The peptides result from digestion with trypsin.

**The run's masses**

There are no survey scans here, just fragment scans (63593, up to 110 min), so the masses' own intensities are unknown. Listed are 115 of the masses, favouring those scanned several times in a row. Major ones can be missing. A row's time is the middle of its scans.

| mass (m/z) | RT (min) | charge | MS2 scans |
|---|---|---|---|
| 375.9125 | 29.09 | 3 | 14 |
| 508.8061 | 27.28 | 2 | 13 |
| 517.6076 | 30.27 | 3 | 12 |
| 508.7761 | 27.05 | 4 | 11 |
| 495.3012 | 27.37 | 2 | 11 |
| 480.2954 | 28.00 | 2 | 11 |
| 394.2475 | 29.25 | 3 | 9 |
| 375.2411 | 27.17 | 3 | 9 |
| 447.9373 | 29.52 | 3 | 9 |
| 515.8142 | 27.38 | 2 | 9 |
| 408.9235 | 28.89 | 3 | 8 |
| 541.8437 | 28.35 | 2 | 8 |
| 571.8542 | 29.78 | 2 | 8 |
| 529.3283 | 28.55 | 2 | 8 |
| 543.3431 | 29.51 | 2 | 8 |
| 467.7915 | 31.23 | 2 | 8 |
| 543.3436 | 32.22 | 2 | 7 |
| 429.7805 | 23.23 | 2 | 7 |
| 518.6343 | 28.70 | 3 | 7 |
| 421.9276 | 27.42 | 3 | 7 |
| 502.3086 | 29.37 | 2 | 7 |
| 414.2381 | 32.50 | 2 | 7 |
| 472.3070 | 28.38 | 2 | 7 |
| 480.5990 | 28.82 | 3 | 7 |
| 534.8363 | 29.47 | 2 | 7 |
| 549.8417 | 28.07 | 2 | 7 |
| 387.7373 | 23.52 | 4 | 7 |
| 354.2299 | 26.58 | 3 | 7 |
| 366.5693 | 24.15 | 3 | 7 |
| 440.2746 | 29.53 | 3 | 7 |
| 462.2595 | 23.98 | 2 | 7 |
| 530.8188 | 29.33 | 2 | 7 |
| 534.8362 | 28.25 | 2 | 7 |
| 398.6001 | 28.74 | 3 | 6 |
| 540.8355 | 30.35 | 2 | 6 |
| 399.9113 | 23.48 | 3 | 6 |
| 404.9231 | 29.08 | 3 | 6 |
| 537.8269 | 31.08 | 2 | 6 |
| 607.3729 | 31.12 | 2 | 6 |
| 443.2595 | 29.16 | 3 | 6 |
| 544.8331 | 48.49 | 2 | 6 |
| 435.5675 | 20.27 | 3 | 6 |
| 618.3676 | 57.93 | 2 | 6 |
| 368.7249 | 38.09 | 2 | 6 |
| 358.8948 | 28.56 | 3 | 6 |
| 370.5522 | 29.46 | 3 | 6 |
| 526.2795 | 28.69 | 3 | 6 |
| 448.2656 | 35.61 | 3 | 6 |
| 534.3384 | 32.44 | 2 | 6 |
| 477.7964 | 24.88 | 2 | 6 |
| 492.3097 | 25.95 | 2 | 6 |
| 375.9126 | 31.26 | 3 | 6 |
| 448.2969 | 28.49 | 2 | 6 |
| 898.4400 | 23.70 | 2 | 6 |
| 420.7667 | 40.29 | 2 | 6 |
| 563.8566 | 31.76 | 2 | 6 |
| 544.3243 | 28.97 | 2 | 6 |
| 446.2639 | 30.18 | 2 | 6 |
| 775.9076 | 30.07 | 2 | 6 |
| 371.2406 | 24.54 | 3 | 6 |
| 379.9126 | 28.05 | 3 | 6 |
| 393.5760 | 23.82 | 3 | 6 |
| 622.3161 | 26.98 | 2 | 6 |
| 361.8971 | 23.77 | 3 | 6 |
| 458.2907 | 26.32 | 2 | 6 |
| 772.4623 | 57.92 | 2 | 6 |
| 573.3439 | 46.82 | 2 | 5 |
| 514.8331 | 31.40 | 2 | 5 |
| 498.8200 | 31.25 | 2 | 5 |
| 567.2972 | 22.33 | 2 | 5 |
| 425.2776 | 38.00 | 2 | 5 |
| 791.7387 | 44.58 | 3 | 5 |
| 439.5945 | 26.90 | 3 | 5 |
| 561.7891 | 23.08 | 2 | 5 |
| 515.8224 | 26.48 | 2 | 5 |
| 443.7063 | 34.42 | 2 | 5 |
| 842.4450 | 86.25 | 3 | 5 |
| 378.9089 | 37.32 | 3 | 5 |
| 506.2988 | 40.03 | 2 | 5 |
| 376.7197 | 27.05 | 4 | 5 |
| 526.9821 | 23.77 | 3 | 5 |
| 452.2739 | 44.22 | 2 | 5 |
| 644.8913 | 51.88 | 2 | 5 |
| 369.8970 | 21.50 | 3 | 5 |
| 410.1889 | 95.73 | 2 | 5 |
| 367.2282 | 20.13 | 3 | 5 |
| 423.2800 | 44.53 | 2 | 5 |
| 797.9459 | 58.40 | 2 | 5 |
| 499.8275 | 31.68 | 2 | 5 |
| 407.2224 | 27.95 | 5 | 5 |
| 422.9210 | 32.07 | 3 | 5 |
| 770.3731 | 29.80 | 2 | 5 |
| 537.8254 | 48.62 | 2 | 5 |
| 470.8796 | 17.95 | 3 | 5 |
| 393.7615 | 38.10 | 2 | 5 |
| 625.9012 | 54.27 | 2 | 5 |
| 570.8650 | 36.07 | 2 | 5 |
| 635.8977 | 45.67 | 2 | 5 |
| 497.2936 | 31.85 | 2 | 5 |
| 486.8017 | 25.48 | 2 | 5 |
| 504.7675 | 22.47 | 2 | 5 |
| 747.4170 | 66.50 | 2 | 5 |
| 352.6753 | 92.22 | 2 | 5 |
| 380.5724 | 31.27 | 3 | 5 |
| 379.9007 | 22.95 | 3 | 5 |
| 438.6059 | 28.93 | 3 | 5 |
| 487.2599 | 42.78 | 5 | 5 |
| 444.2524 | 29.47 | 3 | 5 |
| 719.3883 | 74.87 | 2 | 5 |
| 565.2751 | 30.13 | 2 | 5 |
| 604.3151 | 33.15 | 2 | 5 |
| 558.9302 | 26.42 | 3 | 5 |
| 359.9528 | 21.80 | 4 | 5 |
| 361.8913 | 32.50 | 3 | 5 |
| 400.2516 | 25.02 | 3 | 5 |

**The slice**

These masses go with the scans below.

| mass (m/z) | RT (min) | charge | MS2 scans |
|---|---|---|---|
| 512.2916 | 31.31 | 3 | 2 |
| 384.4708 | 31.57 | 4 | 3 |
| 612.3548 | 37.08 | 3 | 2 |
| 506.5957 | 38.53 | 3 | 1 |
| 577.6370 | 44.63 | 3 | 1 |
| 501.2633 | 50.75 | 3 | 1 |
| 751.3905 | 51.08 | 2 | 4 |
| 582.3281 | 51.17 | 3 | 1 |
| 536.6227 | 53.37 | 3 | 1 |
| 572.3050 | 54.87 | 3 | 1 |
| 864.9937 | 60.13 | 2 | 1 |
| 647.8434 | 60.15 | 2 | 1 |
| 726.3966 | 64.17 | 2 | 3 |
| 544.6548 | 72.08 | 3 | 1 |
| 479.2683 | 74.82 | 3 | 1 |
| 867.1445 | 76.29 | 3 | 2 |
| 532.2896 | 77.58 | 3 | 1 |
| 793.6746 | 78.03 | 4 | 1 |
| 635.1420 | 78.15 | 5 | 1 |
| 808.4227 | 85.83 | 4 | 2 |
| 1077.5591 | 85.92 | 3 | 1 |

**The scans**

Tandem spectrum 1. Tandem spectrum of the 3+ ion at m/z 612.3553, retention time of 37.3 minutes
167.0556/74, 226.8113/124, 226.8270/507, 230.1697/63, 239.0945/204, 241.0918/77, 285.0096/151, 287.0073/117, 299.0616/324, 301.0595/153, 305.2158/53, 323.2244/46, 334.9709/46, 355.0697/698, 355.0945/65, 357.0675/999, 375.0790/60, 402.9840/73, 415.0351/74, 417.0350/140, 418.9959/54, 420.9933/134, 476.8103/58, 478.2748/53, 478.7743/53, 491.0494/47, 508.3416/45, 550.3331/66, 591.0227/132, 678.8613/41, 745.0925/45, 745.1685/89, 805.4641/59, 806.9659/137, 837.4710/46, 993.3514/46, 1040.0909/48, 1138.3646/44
Proposed sequence: no peptide assigned

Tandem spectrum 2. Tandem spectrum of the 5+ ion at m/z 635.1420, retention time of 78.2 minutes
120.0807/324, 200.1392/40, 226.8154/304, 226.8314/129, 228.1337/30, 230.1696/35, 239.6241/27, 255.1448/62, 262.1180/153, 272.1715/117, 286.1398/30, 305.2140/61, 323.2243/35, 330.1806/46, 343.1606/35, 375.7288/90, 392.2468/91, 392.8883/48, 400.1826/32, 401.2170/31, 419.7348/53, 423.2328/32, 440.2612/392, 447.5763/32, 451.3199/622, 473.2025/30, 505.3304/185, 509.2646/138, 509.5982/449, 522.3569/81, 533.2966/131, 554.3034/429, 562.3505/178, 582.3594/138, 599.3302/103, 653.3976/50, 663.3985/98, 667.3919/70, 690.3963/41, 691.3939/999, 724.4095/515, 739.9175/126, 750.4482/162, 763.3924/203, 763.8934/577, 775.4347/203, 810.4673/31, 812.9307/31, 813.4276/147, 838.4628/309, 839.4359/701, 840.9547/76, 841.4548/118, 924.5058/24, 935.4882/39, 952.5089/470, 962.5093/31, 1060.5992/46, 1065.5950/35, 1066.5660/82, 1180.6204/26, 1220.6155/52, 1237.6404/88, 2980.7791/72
Proposed sequence: (+304.21)-AVTELNQHAPLAMVGDGINDAPAMK(+304.21) - 90%
Peak labels: DGI internal 286.1398; intact tag 305.2140; IND internal 343.1606; y4^2+ 375.7288; DGIN internal 400.1826; y1 451.3199; y2 582.3594; b8^2+ 599.3302; y3 653.3976; b11^2+ 739.9175; y4 750.4482; b12^2+ 775.4347; b13^2+ 840.9547; b13^2+ isotope 841.4548; y16^2+ 952.5089; b7 1060.5992; b8-17 1180.6204

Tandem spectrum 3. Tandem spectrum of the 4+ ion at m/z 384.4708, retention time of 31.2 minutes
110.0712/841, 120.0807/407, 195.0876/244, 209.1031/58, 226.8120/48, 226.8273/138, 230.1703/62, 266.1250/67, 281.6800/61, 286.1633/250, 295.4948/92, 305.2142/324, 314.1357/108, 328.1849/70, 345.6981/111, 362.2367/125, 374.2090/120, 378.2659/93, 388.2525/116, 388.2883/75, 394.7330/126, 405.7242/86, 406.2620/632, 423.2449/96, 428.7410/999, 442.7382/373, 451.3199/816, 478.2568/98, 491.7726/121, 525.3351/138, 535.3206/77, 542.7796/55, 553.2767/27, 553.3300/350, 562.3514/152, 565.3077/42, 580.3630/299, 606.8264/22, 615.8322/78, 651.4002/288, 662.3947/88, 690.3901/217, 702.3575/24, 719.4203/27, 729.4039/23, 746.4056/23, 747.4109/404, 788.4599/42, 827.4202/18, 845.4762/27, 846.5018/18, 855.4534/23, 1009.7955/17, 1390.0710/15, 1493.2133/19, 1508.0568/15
Proposed sequence: (+304.21)-TFHGHAEK(+304.21) - 99%
Peak labels: imm H 110.0712; imm F 120.0807; HG internal 195.0876; HA internal 209.1031; GHA internal 266.1250; y2-18^2+ 281.6800; b5^3+ 295.4948; intact tag 305.2142; y6^3+ 328.1849; b3^2+ 345.6981; b4^2+ 374.2090; a1 378.2659; y4^2+ 394.7330; b1 406.2620; y5^2+ 423.2449; b5^2+ 442.7382; y1 451.3199; b6^2+ 478.2568; y6^2+ 491.7726; a2 525.3351; b2-18 535.3206; b7^2+ 542.7796; b2 553.3300; y2-18 562.3514; y7^2+ 565.3077; y2 580.3630; y3 651.4002; a3 662.3947; b3 690.3901; a4 719.4203; b4-18 729.4039; b4 747.4109; y4 788.4599; y5 845.4762

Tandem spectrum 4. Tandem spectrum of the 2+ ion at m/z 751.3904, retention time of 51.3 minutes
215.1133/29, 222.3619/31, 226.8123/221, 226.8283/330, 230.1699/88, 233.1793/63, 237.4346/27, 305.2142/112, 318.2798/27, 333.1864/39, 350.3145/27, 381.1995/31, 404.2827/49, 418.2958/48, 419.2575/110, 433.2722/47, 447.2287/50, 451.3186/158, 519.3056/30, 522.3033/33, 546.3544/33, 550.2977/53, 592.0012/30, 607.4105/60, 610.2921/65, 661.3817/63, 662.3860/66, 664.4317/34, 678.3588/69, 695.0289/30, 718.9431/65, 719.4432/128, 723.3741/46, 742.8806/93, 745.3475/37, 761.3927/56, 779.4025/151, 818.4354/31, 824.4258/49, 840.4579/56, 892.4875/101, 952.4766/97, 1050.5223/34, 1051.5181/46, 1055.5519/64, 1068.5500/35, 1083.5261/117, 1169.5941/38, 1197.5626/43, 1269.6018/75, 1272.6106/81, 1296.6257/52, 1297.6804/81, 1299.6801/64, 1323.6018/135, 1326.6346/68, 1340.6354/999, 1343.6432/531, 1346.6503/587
Proposed sequence: (+304.21)-NMQTLYNTGR - 99%
Peak labels: y2-17 215.1133; intact tag 305.2142; y3 333.1864; b1 419.2575; y4 447.2287; a2 522.3033; b2 550.2977; y5 610.2921; b3 678.3588; y6 723.3741; prec-17^2+ 742.8806; b4-18 761.3927; b4 779.4025; y7 824.4258; b5 892.4875; y8 952.4766; b6 1055.5519; y9 1083.5261; b7 1169.5941

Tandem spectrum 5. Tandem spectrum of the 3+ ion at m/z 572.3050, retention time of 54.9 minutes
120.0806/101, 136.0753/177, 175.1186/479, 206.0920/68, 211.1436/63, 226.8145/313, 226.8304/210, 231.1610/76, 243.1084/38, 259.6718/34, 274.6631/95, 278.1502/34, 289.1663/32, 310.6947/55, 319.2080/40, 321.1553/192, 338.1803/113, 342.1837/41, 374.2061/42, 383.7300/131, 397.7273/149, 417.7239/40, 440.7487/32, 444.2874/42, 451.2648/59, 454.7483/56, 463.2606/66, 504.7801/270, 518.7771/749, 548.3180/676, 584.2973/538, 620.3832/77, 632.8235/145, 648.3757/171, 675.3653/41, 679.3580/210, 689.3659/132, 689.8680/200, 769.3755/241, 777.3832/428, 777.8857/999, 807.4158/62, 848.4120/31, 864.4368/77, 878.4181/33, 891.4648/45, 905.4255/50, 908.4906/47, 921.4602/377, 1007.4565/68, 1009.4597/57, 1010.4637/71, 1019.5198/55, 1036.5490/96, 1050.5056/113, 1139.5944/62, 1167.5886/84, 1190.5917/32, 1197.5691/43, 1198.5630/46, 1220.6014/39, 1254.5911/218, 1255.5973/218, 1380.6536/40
Proposed sequence: (+304.21)-RGFEGGQMPLYR - 99%
Peak labels: imm F 120.0806; imm Y 136.0753; y1 175.1186; PL internal 211.1436; b1^2+ 231.1610; GGQ internal 243.1084; b2^2+ 259.6718; y4^2+ 274.6631; y2-17 321.1553; y2 338.1803; MPL internal 342.1837; PLY internal 374.2061; b4^2+ 397.7273; b5-17^2+ 417.7239; y3 451.2648; b6^2+ 454.7483; b7^2+ 518.7771; y4 548.3180; b8^2+ 584.2973; b9^2+ 632.8235; b3-17 648.3757; y5 679.3580; b10^2+ 689.3659; b10^2+ isotope 689.8680; y6 807.4158; y7 864.4368; b6-17 891.4648; b6 908.4906; y8 921.4602; b7-17 1019.5198; b7 1036.5490; y9 1050.5056; a8 1139.5944; b8 1167.5886; y10 1197.5691; y10 isotope 1198.5630; y11 1254.5911; y11 isotope 1255.5973

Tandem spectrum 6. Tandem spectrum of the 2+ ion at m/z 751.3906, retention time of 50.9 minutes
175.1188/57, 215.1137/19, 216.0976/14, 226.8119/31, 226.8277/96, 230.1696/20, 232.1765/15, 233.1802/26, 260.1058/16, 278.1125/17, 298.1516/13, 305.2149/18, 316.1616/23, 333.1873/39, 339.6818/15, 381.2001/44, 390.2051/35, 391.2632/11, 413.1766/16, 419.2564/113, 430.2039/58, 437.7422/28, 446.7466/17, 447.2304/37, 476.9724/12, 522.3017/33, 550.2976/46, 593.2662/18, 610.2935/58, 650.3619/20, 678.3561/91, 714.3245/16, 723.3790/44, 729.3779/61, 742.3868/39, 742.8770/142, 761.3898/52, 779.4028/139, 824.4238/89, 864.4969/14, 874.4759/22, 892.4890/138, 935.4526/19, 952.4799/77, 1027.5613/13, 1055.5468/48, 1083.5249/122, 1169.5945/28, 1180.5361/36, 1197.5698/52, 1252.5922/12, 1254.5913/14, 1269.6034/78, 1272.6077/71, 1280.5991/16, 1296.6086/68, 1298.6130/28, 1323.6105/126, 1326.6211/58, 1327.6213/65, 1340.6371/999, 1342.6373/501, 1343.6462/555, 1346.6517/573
The same precursor as scan 4 and at about the same time. The peaks in common include scan 4's b7, y3, y4, y5, y6, y7, y8 and y9.
Proposed sequence: (+304.21)-NMQTLYNTGR - 99%
Peak labels: y1 175.1188; y2-17 215.1137; intact tag 305.2149; y3-17 316.1616; y3 333.1873; a1 391.2632; b1 419.2564; y4-17 430.2039; y4 447.2304; a2 522.3017; b2 550.2976; y5-17 593.2662; y5 610.2935; a3 650.3619; b3 678.3561; y6 723.3790; prec-18^2+ 742.3868; prec-17^2+ 742.8770; b4-18 761.3898; b4 779.4028; y7 824.4238; a5 864.4969; b5-18 874.4759; b5 892.4890; y8-17 935.4526; y8 952.4799; a6 1027.5613; b6 1055.5468; y9 1083.5249; b7 1169.5945

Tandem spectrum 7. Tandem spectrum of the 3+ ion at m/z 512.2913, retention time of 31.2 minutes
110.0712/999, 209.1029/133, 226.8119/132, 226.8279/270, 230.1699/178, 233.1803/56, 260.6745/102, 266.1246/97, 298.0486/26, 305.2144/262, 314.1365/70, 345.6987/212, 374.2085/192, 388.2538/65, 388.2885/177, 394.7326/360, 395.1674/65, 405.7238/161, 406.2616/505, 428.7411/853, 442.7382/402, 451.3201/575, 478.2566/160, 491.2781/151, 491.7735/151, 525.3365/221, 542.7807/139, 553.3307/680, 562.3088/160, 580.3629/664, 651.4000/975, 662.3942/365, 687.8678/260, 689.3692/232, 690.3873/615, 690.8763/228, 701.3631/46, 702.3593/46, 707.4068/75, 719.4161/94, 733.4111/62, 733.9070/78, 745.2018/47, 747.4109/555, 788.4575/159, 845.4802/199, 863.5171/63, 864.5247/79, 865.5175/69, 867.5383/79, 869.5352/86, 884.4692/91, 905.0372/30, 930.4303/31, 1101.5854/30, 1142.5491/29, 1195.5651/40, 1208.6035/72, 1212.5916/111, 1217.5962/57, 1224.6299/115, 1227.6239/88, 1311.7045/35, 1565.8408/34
The same neutral mass as scan 3, in a different charge state and at about the same time. The peaks in common include that scan's b7^2+, y1, y2, y3, y4, y4^2+, y5 and y6^2+.
Proposed sequence: (+304.21)-TFHGHAEK(+304.21) - 99%
Peak labels: imm H 110.0712; HA internal 209.1029; GHA internal 266.1246; intact tag 305.2144; b3^2+ 345.6987; b4^2+ 374.2085; y4^2+ 394.7326; GHAE internal 395.1674; b1 406.2616; b5^2+ 442.7382; y1 451.3201; b6^2+ 478.2566; y6^2+ 491.7735; a2 525.3365; b7^2+ 542.7807; b2 553.3307; y2 580.3629; y3 651.4000; a3 662.3942; b3 690.3873; a4 719.4161; b4 747.4109; y4 788.4575; y5 845.4802; b5 884.4692

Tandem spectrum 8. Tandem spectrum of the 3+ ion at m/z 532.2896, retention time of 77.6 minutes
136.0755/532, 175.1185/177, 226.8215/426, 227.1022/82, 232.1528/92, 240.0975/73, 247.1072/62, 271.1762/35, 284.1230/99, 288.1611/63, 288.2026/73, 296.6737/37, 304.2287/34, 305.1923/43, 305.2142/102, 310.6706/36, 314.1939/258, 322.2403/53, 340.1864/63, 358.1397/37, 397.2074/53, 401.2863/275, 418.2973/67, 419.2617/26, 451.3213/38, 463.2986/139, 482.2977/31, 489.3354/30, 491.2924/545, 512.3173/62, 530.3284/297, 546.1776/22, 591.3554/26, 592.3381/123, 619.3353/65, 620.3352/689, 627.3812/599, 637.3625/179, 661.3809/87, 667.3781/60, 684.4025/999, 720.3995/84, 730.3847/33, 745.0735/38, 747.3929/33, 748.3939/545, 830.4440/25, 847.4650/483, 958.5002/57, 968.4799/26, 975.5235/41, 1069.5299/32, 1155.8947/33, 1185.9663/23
Proposed sequence: (+304.21)-WEQYGPELLR - 99%
Peak labels: imm Y 136.0755; y1 175.1185; PE internal 227.1022; y2-17 271.1762; GPE internal 284.1230; y2 288.2026; y5-18^2+ 305.1923; intact tag 305.2142; y5^2+ 314.1939; PEL internal 340.1864; GPEL internal 397.2074; y3 401.2863; a1 463.2986; b1 491.2924; y4-18 512.3173; y4 530.3284; a2 592.3381; b2 620.3352; y5 627.3812; y6-17 667.3781; y6 684.4025; a3 720.3995; b3-18 730.3847; b3 748.3939; y7-17 830.4440; y7 847.4650; y8-17 958.5002; b5 968.4799; y8 975.5235

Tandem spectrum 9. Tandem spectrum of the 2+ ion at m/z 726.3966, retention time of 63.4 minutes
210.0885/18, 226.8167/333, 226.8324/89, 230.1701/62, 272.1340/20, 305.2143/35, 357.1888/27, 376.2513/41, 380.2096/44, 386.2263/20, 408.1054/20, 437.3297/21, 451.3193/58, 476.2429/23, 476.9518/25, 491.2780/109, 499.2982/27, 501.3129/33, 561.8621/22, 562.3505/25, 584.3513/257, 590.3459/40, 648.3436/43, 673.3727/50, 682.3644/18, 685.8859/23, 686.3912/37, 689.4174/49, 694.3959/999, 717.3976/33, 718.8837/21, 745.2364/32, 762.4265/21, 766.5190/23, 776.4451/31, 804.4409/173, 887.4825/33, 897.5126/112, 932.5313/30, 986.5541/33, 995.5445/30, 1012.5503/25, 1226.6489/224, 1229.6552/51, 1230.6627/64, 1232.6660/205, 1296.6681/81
Proposed sequence: (+304.21)-ADVVDM(+15.99)VINR - 90%
Peak labels: y2-17 272.1340; intact tag 305.2143; b1 376.2513; b2 491.2780; y4 501.3129; a3 562.3505; y5-64 584.3513; b3 590.3459; y5 648.3436; b4 689.4174; prec-64^2+ 694.3959; a5 776.4451; b5 804.4409; b6-64 887.4825; y8-64 897.5126

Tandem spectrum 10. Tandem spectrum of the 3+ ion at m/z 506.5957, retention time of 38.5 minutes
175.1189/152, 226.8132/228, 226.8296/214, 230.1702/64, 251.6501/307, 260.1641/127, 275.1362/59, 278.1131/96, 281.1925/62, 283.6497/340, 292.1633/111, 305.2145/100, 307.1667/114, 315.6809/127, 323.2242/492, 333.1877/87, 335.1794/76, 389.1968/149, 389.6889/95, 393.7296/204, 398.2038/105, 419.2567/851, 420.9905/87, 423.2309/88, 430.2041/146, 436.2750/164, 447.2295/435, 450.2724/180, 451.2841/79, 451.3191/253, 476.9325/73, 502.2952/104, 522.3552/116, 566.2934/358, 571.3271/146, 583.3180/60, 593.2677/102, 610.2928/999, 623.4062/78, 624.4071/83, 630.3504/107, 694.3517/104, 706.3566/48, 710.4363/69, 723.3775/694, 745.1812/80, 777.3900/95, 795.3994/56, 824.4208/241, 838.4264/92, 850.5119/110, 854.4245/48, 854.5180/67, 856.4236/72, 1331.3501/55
Compared with scan 6, this peptide measures about 16.00 Da heavier. Shared peaks include that scan's b1, y1, y3, y4, y5, y6 and y7. Moved by the same mass: that scan's b2 to 566.2934, b3 to 694.3517, b4 to 795.3994.
Proposed sequence: (+304.21)-NM(+15.99)QTLYNTGR - 99%
Peak labels: y1 175.1189; YN internal 278.1131; intact tag 305.2145; y3 333.1877; b1 419.2567; y4-17 430.2041; y4 447.2295; b2-64 502.2952; b2 566.2934; y5-17 593.2677; y5 610.2928; b3-64 630.3504; b3 694.3517; y6-17 706.3566; y6 723.3775; b4-18 777.3900; b4 795.3994; y7 824.4208

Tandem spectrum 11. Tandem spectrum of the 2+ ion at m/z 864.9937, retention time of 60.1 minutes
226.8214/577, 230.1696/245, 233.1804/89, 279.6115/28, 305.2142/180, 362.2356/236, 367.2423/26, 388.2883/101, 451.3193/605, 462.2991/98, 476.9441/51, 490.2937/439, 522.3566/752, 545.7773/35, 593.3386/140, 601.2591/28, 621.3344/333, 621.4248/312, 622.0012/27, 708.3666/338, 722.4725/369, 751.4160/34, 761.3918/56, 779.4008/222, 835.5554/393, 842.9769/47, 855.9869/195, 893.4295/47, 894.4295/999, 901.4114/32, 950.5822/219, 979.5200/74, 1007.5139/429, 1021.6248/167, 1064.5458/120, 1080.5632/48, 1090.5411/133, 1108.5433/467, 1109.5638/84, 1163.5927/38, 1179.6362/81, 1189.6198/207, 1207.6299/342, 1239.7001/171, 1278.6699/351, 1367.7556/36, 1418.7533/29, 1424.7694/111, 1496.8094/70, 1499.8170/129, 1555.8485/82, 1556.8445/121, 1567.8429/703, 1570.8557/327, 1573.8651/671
Proposed sequence: (+304.21)-GQMSADLTVAK(+304.21) - 99%
Peak labels: intact tag 305.2142; b1 362.2356; y1 451.3193; a2 462.2991; b2 490.2937; y2 522.3566; a3 593.3386; b3 621.3344; y3 621.4248; b4 708.3666; y4 722.4725; b5-18 761.3918; b5 779.4008; y5 835.5554; prec-18^2+ 855.9869; b6 894.4295; y6 950.5822; a7 979.5200; b7 1007.5139; y7 1021.6248; b8-18 1090.5411; a9 1179.6362; b9-18 1189.6198; b9 1207.6299; y9 1239.7001; b10 1278.6699; y10 1367.7556

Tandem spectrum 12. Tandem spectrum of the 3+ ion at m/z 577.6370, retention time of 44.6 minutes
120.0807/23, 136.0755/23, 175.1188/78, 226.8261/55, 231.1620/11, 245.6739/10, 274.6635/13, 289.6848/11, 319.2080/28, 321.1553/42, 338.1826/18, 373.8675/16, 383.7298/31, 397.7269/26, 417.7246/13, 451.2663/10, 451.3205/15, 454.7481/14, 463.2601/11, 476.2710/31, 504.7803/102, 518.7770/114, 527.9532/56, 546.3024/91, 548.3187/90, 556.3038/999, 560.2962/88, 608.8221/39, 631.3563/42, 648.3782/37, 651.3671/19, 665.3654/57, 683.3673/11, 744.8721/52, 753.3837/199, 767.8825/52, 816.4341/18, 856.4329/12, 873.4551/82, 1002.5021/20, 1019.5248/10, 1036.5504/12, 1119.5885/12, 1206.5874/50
Compared with scan 5, this peptide measures about 16.00 Da heavier. The peaks in common include that scan's b6^2+, b7, b7^2+, y1, y2, y3, y4 and y4^2+.
Proposed sequence: (+304.21)-RGFEGGQM(+15.99)PLYR - 99%
Peak labels: imm F 120.0807; imm Y 136.0755; y1 175.1188; b1^2+ 231.1620; y4^2+ 274.6635; y2-17 321.1553; y2 338.1826; b4^2+ 397.7269; b5-17^2+ 417.7246; y3 451.2663; b6^2+ 454.7481; b7^2+ 518.7770; y4 548.3187; prec-64^3+ 556.3038; y5-64 631.3563; b3-17 648.3782; y7-64 816.4341; y8-64 873.4551; y9-64 1002.5021; b7-17 1019.5248; b7 1036.5504; b8-64 1119.5885; y11-64 1206.5874

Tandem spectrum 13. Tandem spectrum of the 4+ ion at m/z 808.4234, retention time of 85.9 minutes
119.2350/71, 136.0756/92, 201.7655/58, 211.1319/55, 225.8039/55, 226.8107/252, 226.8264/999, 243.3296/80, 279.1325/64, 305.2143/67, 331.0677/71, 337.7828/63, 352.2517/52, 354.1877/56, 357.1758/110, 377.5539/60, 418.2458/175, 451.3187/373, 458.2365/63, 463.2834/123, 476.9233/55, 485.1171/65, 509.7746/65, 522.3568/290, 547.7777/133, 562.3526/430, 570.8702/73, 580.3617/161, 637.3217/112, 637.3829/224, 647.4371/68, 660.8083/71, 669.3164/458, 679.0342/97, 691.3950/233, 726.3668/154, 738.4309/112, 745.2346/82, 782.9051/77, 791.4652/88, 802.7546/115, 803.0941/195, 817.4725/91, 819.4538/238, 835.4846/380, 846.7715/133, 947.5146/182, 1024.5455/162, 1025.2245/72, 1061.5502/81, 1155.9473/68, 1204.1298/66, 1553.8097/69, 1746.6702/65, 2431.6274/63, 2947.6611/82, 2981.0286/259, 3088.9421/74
Proposed sequence: (+304.21)-SAVEQQM(+15.99)NELLAEYLLENPTDAK(+304.21) - 90%
Peak labels: imm Y 136.0756; intact tag 305.2143; VEQ internal 357.1758; y5^2+ 418.2458; y1 451.3187; b2 463.2834; y2 522.3568; b3 562.3526; y3 637.3829; b4 691.3950; y4 738.4309; y5-18 817.4725; b5 819.4538; y5 835.4846; b6 947.5146; y7-17 1061.5502

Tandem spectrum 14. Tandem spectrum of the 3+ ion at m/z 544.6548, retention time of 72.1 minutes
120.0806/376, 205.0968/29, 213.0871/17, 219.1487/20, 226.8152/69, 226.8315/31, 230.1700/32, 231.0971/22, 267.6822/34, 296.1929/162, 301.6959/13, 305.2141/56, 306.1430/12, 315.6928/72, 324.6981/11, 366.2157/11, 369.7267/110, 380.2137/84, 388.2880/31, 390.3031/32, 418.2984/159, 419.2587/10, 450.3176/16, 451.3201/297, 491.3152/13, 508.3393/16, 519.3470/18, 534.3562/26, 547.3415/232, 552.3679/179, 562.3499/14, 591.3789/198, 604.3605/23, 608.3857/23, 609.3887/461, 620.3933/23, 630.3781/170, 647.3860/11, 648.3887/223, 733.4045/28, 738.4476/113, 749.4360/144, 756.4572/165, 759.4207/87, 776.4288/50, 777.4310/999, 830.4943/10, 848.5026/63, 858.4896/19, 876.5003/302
Proposed sequence: (+304.21)-LETEVFGTK(+304.21) - 99%
Peak labels: imm F 120.0806; FG internal 205.0968; ET-18 internal 213.0871; ET internal 231.0971; y2-18^2+ 267.6822; y3-18^2+ 296.1929; intact tag 305.2141; FGT internal 306.1430; y4-18^2+ 369.7267; a1 390.3031; b1 418.2984; y5-18^2+ 419.2587; y1 451.3201; a2 519.3470; y2-18 534.3562; b2 547.3415; y2 552.3679; y3-18 591.3789; y3 609.3887; a3 620.3933; b3-18 630.3781; b3 648.3887; y4-18 738.4476; a4 749.4360; y4 756.4572; b4-18 759.4207; b4 777.4310; a5 848.5026; b5-18 858.4896; b5 876.5003

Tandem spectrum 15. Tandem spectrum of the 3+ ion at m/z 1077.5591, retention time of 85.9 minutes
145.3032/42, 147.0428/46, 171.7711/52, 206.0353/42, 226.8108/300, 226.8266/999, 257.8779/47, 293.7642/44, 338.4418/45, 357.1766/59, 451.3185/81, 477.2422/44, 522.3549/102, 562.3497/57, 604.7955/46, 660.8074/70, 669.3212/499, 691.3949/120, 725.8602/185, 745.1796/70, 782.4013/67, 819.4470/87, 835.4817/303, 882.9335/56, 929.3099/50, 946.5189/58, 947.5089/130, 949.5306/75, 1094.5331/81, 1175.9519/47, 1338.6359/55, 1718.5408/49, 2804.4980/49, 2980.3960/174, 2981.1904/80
Same neutral mass as scan 13, at another charge and at about the same time. Recurring here: scan 13's b3, b4, b5, b6, y1, y2 and y5.
Proposed sequence: (+304.21)-SAVEQQM(+15.99)NELLAEYLLENPTDAK(+304.21) - 90%
Peak labels: VEQ internal 357.1766; y1 451.3185; y2 522.3549; b3 562.3497; b4 691.3949; b5 819.4470; y5 835.4817; b6 947.5089; y6 949.5306

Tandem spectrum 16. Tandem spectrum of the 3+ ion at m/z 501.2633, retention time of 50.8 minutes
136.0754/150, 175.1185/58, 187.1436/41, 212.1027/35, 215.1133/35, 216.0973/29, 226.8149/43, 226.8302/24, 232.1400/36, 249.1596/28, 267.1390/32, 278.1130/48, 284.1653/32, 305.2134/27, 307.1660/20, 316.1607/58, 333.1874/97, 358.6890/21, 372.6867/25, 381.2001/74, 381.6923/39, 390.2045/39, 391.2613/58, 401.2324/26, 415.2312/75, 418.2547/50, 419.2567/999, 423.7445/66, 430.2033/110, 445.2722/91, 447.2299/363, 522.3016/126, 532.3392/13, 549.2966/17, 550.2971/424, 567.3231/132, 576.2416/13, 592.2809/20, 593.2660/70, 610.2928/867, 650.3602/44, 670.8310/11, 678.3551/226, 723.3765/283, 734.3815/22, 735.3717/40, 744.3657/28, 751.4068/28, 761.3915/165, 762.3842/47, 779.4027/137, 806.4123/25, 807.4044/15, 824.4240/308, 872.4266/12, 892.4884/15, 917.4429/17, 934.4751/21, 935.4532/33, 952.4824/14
Same neutral mass as scan 6, in a different charge state and at about the same time. The peaks in common include that scan's b5, y1, y3, y4, y5, y6, y7 and y8.
Proposed sequence: (+304.21)-NMQTLYNTGR - 99%
Peak labels: imm Y 136.0754; y1 175.1185; y2-17 215.1133; NT internal 216.0973; y2 232.1400; YN internal 278.1130; intact tag 305.2134; y3-17 316.1607; y3 333.1874; a1 391.2613; b1 419.2567; y4-17 430.2033; y4 447.2299; a2 522.3016; b2 550.2971; y5-18 592.2809; y5-17 593.2660; y5 610.2928; a3 650.3602; b3 678.3551; y6 723.3765; a4 751.4068; b4-18 761.3915; b4 779.4027; y7-18 806.4123; y7-17 807.4044; y7 824.4240; b5 892.4884; y8-18 934.4751; y8-17 935.4532; y8 952.4824

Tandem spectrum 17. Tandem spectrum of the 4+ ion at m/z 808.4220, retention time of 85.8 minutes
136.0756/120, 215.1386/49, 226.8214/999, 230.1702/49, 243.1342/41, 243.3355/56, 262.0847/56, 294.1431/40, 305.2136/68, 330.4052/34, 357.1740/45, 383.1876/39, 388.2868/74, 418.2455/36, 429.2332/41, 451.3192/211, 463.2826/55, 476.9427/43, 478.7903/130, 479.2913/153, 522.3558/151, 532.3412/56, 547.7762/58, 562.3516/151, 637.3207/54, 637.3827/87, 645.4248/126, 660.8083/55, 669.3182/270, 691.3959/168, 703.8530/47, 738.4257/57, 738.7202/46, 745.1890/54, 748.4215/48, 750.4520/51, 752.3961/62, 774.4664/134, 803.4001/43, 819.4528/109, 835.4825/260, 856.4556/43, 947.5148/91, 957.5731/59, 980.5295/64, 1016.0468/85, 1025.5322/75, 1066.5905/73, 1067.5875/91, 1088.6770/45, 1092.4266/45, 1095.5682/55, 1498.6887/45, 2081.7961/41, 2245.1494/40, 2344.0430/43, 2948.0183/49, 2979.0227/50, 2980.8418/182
The same neutral mass as scan 15, at another charge and at about the same time. Shared peaks include scan 15's b3, b4, b5, b6, y1, y2 and y5.
Proposed sequence: (+304.21)-SAVEQQM(+15.99)NELLAEYLLENPTDAK(+304.21) - 90%
Peak labels: imm Y 136.0756; intact tag 305.2136; VEQ internal 357.1740; y5^2+ 418.2455; y1 451.3192; b2 463.2826; y2 522.3558; b3 562.3516; y3 637.3827; b4 691.3959; y4 738.4257; b5 819.4528; y5 835.4825; b6 947.5148
Likely also present: (+304.21)-AVGIEVTLLAQESDK(+304.21)PLPEEAALAR (4+, m/z 807.96): b3 532.3412; b4 645.4248; b5 774.4664; y8 856.4556; y10 1066.5905

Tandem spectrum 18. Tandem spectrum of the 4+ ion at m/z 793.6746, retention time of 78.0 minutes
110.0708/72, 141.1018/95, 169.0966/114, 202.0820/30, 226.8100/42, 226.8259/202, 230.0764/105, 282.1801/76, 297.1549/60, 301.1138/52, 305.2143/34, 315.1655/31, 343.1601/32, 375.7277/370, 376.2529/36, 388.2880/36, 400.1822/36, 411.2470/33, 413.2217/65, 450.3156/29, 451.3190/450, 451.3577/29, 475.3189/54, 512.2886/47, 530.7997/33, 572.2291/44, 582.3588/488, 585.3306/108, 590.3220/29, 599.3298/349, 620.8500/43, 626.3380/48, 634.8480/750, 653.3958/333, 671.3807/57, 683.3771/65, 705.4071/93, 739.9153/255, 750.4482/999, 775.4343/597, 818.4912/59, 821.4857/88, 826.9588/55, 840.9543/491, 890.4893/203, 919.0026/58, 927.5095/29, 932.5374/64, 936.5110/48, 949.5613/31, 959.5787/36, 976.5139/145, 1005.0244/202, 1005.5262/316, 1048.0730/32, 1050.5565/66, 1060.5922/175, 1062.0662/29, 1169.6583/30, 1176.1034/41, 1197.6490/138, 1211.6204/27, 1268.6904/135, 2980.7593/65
Same neutral mass as scan 2, at another charge and at about the same time. Shared peaks include scan 2's b11^2+, b12^2+, b13^2+, y1, y2, y3, y4 and y4^2+.
Proposed sequence: (+304.21)-AVTELNQHAPLAMVGDGINDAPAMK(+304.21) - 99%
Peak labels: imm H 110.0708; AP-28 internal 141.1018; AP internal 169.0966; ND-28 internal 202.0820; ND internal 230.0764; APL internal 282.1801; NDA internal 301.1138; intact tag 305.2143; IND internal 343.1601; y4^2+ 375.7277; b1 376.2529; DGIN internal 400.1822; y5^2+ 411.2470; PLAM internal 413.2217; y1 451.3190; b2 475.3189; PLAMV internal 512.2886; y2 582.3588; b8-18^2+ 590.3220; b8^2+ 599.3298; b9-17^2+ 626.3380; b9^2+ 634.8480; y3 653.3958; b10^2+ 683.3771; b4 705.4071; b11^2+ 739.9153; y4 750.4482; b12^2+ 775.4343; b5 818.4912; y5 821.4857; b13^2+ 840.9543; b14^2+ 890.4893; b15^2+ 919.0026; b6 932.5374; y6 936.5110; b16^2+ 976.5139; b17^2+ 1005.0244; b17^2+ isotope 1005.5262; y7 1050.5565; b7 1060.5922; a8 1169.6583; b20^2+ 1176.1034; b8 1197.6490; b21^2+ 1211.6204; b9 1268.6904

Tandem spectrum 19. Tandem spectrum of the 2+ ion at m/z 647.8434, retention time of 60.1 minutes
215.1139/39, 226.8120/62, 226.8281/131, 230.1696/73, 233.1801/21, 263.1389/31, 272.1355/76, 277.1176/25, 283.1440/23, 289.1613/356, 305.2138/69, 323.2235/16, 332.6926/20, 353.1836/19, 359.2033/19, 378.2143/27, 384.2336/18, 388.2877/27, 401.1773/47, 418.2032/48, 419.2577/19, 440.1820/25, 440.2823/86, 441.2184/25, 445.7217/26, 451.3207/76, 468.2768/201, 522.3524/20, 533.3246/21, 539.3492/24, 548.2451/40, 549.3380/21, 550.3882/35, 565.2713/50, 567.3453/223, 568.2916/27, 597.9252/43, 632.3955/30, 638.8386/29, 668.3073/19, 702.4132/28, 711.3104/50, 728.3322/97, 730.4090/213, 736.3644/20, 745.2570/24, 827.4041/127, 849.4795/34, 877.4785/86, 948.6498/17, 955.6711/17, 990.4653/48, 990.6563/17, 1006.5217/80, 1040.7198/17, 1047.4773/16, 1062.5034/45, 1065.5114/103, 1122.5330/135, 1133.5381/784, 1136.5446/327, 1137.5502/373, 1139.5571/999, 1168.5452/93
Proposed sequence: (+304.21)-YVYFEGGR - 99%
Peak labels: y2-17 215.1139; y3-17 272.1355; y3 289.1613; intact tag 305.2138; y4-17 401.1773; y4 418.2032; YFE internal 440.1820; a1 440.2823; b1 468.2768; a2 539.3492; y5-17 548.2451; b2-18 549.3380; y5 565.2713; b2 567.3453; prec-18^2+ 638.8386; a3 702.4132; y6-17 711.3104; y6 728.3322; b3 730.4090; y7 827.4041; a4 849.4795; b4 877.4785; b5 1006.5217

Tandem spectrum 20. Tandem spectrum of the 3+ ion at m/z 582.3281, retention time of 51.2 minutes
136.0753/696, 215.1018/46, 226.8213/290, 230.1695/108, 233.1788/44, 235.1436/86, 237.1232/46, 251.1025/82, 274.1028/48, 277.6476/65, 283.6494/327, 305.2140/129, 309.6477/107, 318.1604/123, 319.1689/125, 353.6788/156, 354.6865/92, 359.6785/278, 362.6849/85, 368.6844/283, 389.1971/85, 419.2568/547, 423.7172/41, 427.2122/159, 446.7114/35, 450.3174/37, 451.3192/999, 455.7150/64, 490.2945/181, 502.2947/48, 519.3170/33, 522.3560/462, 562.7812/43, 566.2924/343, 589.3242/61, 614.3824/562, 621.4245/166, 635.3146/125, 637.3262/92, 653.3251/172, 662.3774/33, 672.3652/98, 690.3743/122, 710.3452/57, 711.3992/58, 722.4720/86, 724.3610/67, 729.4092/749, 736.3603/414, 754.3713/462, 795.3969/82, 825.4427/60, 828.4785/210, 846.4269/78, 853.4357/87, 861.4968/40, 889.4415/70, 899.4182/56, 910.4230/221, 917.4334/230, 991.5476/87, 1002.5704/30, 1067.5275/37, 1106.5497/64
Relative to scan 11, this peptide measures about 15.99 Da heavier. The peaks in common include that scan's b2, y1, y2, y3 and y4. Moved by the same mass: scan 11's b3 to 637.3262, b4 to 724.3610, b5 to 795.3969, b6 to 910.4230.
Proposed sequence: (+304.21)-GQM(+15.99)SADLTVAK(+304.21) - 99%
Peak labels: SAD internal 274.1028; intact tag 305.2140; y1 451.3192; b2 490.2945; y2 522.3560; y3 621.4245; b3 637.3262; y4 722.4720; b4 724.3610; b5 795.3969; b6-64 846.4269; b6 910.4230; b8-18 1106.5497
Likely also present: (+304.21)-NM(+15.99)STYVDYK(+304.21) (3+, m/z 582.31): b2 566.2924; y2 614.3824; b3 653.3251; y3 729.4092; b4 754.3713; y4 828.4785; b5 917.4334

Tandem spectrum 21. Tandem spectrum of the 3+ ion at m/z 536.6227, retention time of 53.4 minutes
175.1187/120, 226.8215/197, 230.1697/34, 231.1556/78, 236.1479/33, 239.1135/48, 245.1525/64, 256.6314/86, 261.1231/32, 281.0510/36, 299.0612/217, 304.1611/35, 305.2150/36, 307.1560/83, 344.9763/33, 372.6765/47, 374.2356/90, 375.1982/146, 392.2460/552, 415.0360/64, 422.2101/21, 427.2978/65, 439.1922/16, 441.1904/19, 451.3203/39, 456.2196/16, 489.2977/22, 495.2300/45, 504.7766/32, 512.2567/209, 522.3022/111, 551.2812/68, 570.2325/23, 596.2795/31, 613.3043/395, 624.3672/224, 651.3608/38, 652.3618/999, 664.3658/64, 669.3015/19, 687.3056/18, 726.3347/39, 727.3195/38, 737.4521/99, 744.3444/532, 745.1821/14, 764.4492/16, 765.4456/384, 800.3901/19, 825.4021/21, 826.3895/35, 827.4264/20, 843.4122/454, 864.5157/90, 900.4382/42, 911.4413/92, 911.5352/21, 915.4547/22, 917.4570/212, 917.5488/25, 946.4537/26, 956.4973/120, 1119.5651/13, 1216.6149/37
Proposed sequence: (+304.21)-SPYIVMTHAER - 99%
Peak labels: y1 175.1187; TH internal 239.1135; y4^2+ 256.6314; PY internal 261.1231; y2 304.1611; intact tag 305.2150; y5^2+ 307.1560; y6^2+ 372.6765; y3 375.1982; b1 392.2460; y7^2+ 422.2101; THAE internal 439.1922; MTHA internal 441.1904; b2 489.2977; y4-17 495.2300; y4 512.2567; y9-18^2+ 551.2812; y5-17 596.2795; y5 613.3043; a3 624.3672; b3 652.3618; y6-18 726.3347; y6-17 727.3195; a4 737.4521; y6 744.3444; b4 765.4456; y7-18 825.4021; y7-17 826.3895; y7 843.4122; b5 864.5157; y8 956.4973; y9 1119.5651; y10 1216.6149

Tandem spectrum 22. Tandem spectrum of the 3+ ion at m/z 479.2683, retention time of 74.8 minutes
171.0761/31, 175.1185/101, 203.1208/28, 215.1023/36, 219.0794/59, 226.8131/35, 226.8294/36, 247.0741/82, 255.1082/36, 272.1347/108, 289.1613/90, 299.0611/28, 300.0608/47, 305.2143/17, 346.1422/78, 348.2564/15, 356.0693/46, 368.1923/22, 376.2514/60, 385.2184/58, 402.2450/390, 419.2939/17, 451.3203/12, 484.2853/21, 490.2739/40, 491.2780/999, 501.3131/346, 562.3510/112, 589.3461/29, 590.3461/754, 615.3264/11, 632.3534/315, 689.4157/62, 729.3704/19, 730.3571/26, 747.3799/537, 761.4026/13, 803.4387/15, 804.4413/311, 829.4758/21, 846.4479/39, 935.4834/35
Relative to scan 9, the neutral mass is about 16.00 Da lighter. Recurring here: that scan's b1, b2, b3, b4, b5 and y4. Shifted by that mass: scan 9's y5 to 632.3534.
Proposed sequence: (+304.21)-ADVVDMVINR - 99%
Peak labels: y1 175.1185; DV internal 215.1023; DM-28 internal 219.0794; DM internal 247.0741; y2-17 272.1347; y2 289.1613; intact tag 305.2143; VDM internal 346.1422; a1 348.2564; b1 376.2514; y3-17 385.2184; y3 402.2450; y4-17 484.2853; b2 491.2780; y4 501.3131; a3 562.3510; b3 590.3461; y5-17 615.3264; y5 632.3534; b4 689.4157; y6-18 729.3704; y6-17 730.3571; y6 747.3799; b5 804.4413; y7 846.4479; b6 935.4834

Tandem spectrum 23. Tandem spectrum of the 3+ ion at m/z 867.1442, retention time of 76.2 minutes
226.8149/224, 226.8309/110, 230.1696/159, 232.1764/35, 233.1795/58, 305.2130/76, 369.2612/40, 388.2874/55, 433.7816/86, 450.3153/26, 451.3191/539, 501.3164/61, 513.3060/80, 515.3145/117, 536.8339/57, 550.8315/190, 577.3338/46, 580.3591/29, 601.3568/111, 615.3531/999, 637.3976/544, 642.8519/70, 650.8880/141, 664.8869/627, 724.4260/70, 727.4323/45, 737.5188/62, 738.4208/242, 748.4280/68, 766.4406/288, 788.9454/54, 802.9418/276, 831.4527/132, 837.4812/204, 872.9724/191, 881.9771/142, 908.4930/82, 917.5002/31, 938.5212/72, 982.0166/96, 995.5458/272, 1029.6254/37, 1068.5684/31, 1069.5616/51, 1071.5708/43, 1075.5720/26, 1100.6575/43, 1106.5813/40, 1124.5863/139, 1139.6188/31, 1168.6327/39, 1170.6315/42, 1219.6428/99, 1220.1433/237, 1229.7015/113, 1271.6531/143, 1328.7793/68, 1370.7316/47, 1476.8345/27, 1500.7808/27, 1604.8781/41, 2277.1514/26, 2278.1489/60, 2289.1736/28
Proposed sequence: (+304.21)-K(+304.21)EYAEVFEGTAEWK(+304.21) - 99%
Peak labels: intact tag 305.2130; b1^2+ 369.2612; b2^2+ 433.7816; y1 451.3191; b3^2+ 515.3145; b4^2+ 550.8315; b5^2+ 615.3531; y2 637.3976; b6^2+ 664.8869; b1 737.5188; b7^2+ 738.4208; y3-18 748.4280; y3 766.4406; b8^2+ 802.9418; b9^2+ 831.4527; y4 837.4812; b10-18^2+ 872.9724; b10^2+ 881.9771; b11-18^2+ 908.4930; b11^2+ 917.5002; y5 938.5212; b12^2+ 982.0166; y6 995.5458; b3 1029.6254; b4 1100.6575; y7-18 1106.5813; y7 1124.5863; b5 1229.7015; y8 1271.6531; b6 1328.7793; y9 1370.7316; b8 1604.8781

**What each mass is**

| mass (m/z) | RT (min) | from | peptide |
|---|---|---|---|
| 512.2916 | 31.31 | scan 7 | (+304.21)-TFHGHAEK(+304.21) |
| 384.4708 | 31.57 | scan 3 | (+304.21)-TFHGHAEK(+304.21) |
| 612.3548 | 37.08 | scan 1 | unknown |
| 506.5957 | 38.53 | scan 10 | (+304.21)-NM(+15.99)QTLYNTGR |
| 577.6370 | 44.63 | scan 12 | (+304.21)-RGFEGGQM(+15.99)PLYR |
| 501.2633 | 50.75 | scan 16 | (+304.21)-NMQTLYNTGR |
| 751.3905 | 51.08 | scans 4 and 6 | (+304.21)-NMQTLYNTGR |
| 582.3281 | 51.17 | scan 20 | (+304.21)-GQM(+15.99)SADLTVAK(+304.21) |
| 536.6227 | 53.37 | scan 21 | (+304.21)-SPYIVMTHAER |
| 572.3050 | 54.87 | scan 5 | (+304.21)-RGFEGGQMPLYR |
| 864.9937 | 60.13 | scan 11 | (+304.21)-GQMSADLTVAK(+304.21) |
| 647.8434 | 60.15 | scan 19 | (+304.21)-YVYFEGGR |
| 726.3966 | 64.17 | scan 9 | (+304.21)-ADVVDM(+15.99)VINR |
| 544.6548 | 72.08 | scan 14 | (+304.21)-LETEVFGTK(+304.21) |
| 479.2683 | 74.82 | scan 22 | (+304.21)-ADVVDMVINR |
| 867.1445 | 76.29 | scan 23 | (+304.21)-K(+304.21)EYAEVFEGTAEWK(+304.21) |
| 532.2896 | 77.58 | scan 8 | (+304.21)-WEQYGPELLR |
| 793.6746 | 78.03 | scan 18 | (+304.21)-AVTELNQHAPLAMVGDGINDAPAMK(+304.21) |
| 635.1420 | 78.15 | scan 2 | (+304.21)-AVTELNQHAPLAMVGDGINDAPAMK(+304.21) |
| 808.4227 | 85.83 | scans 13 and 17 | (+304.21)-SAVEQQM(+15.99)NELLAEYLLENPTDAK(+304.21) |
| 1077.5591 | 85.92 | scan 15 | (+304.21)-SAVEQQM(+15.99)NELLAEYLLENPTDAK(+304.21) |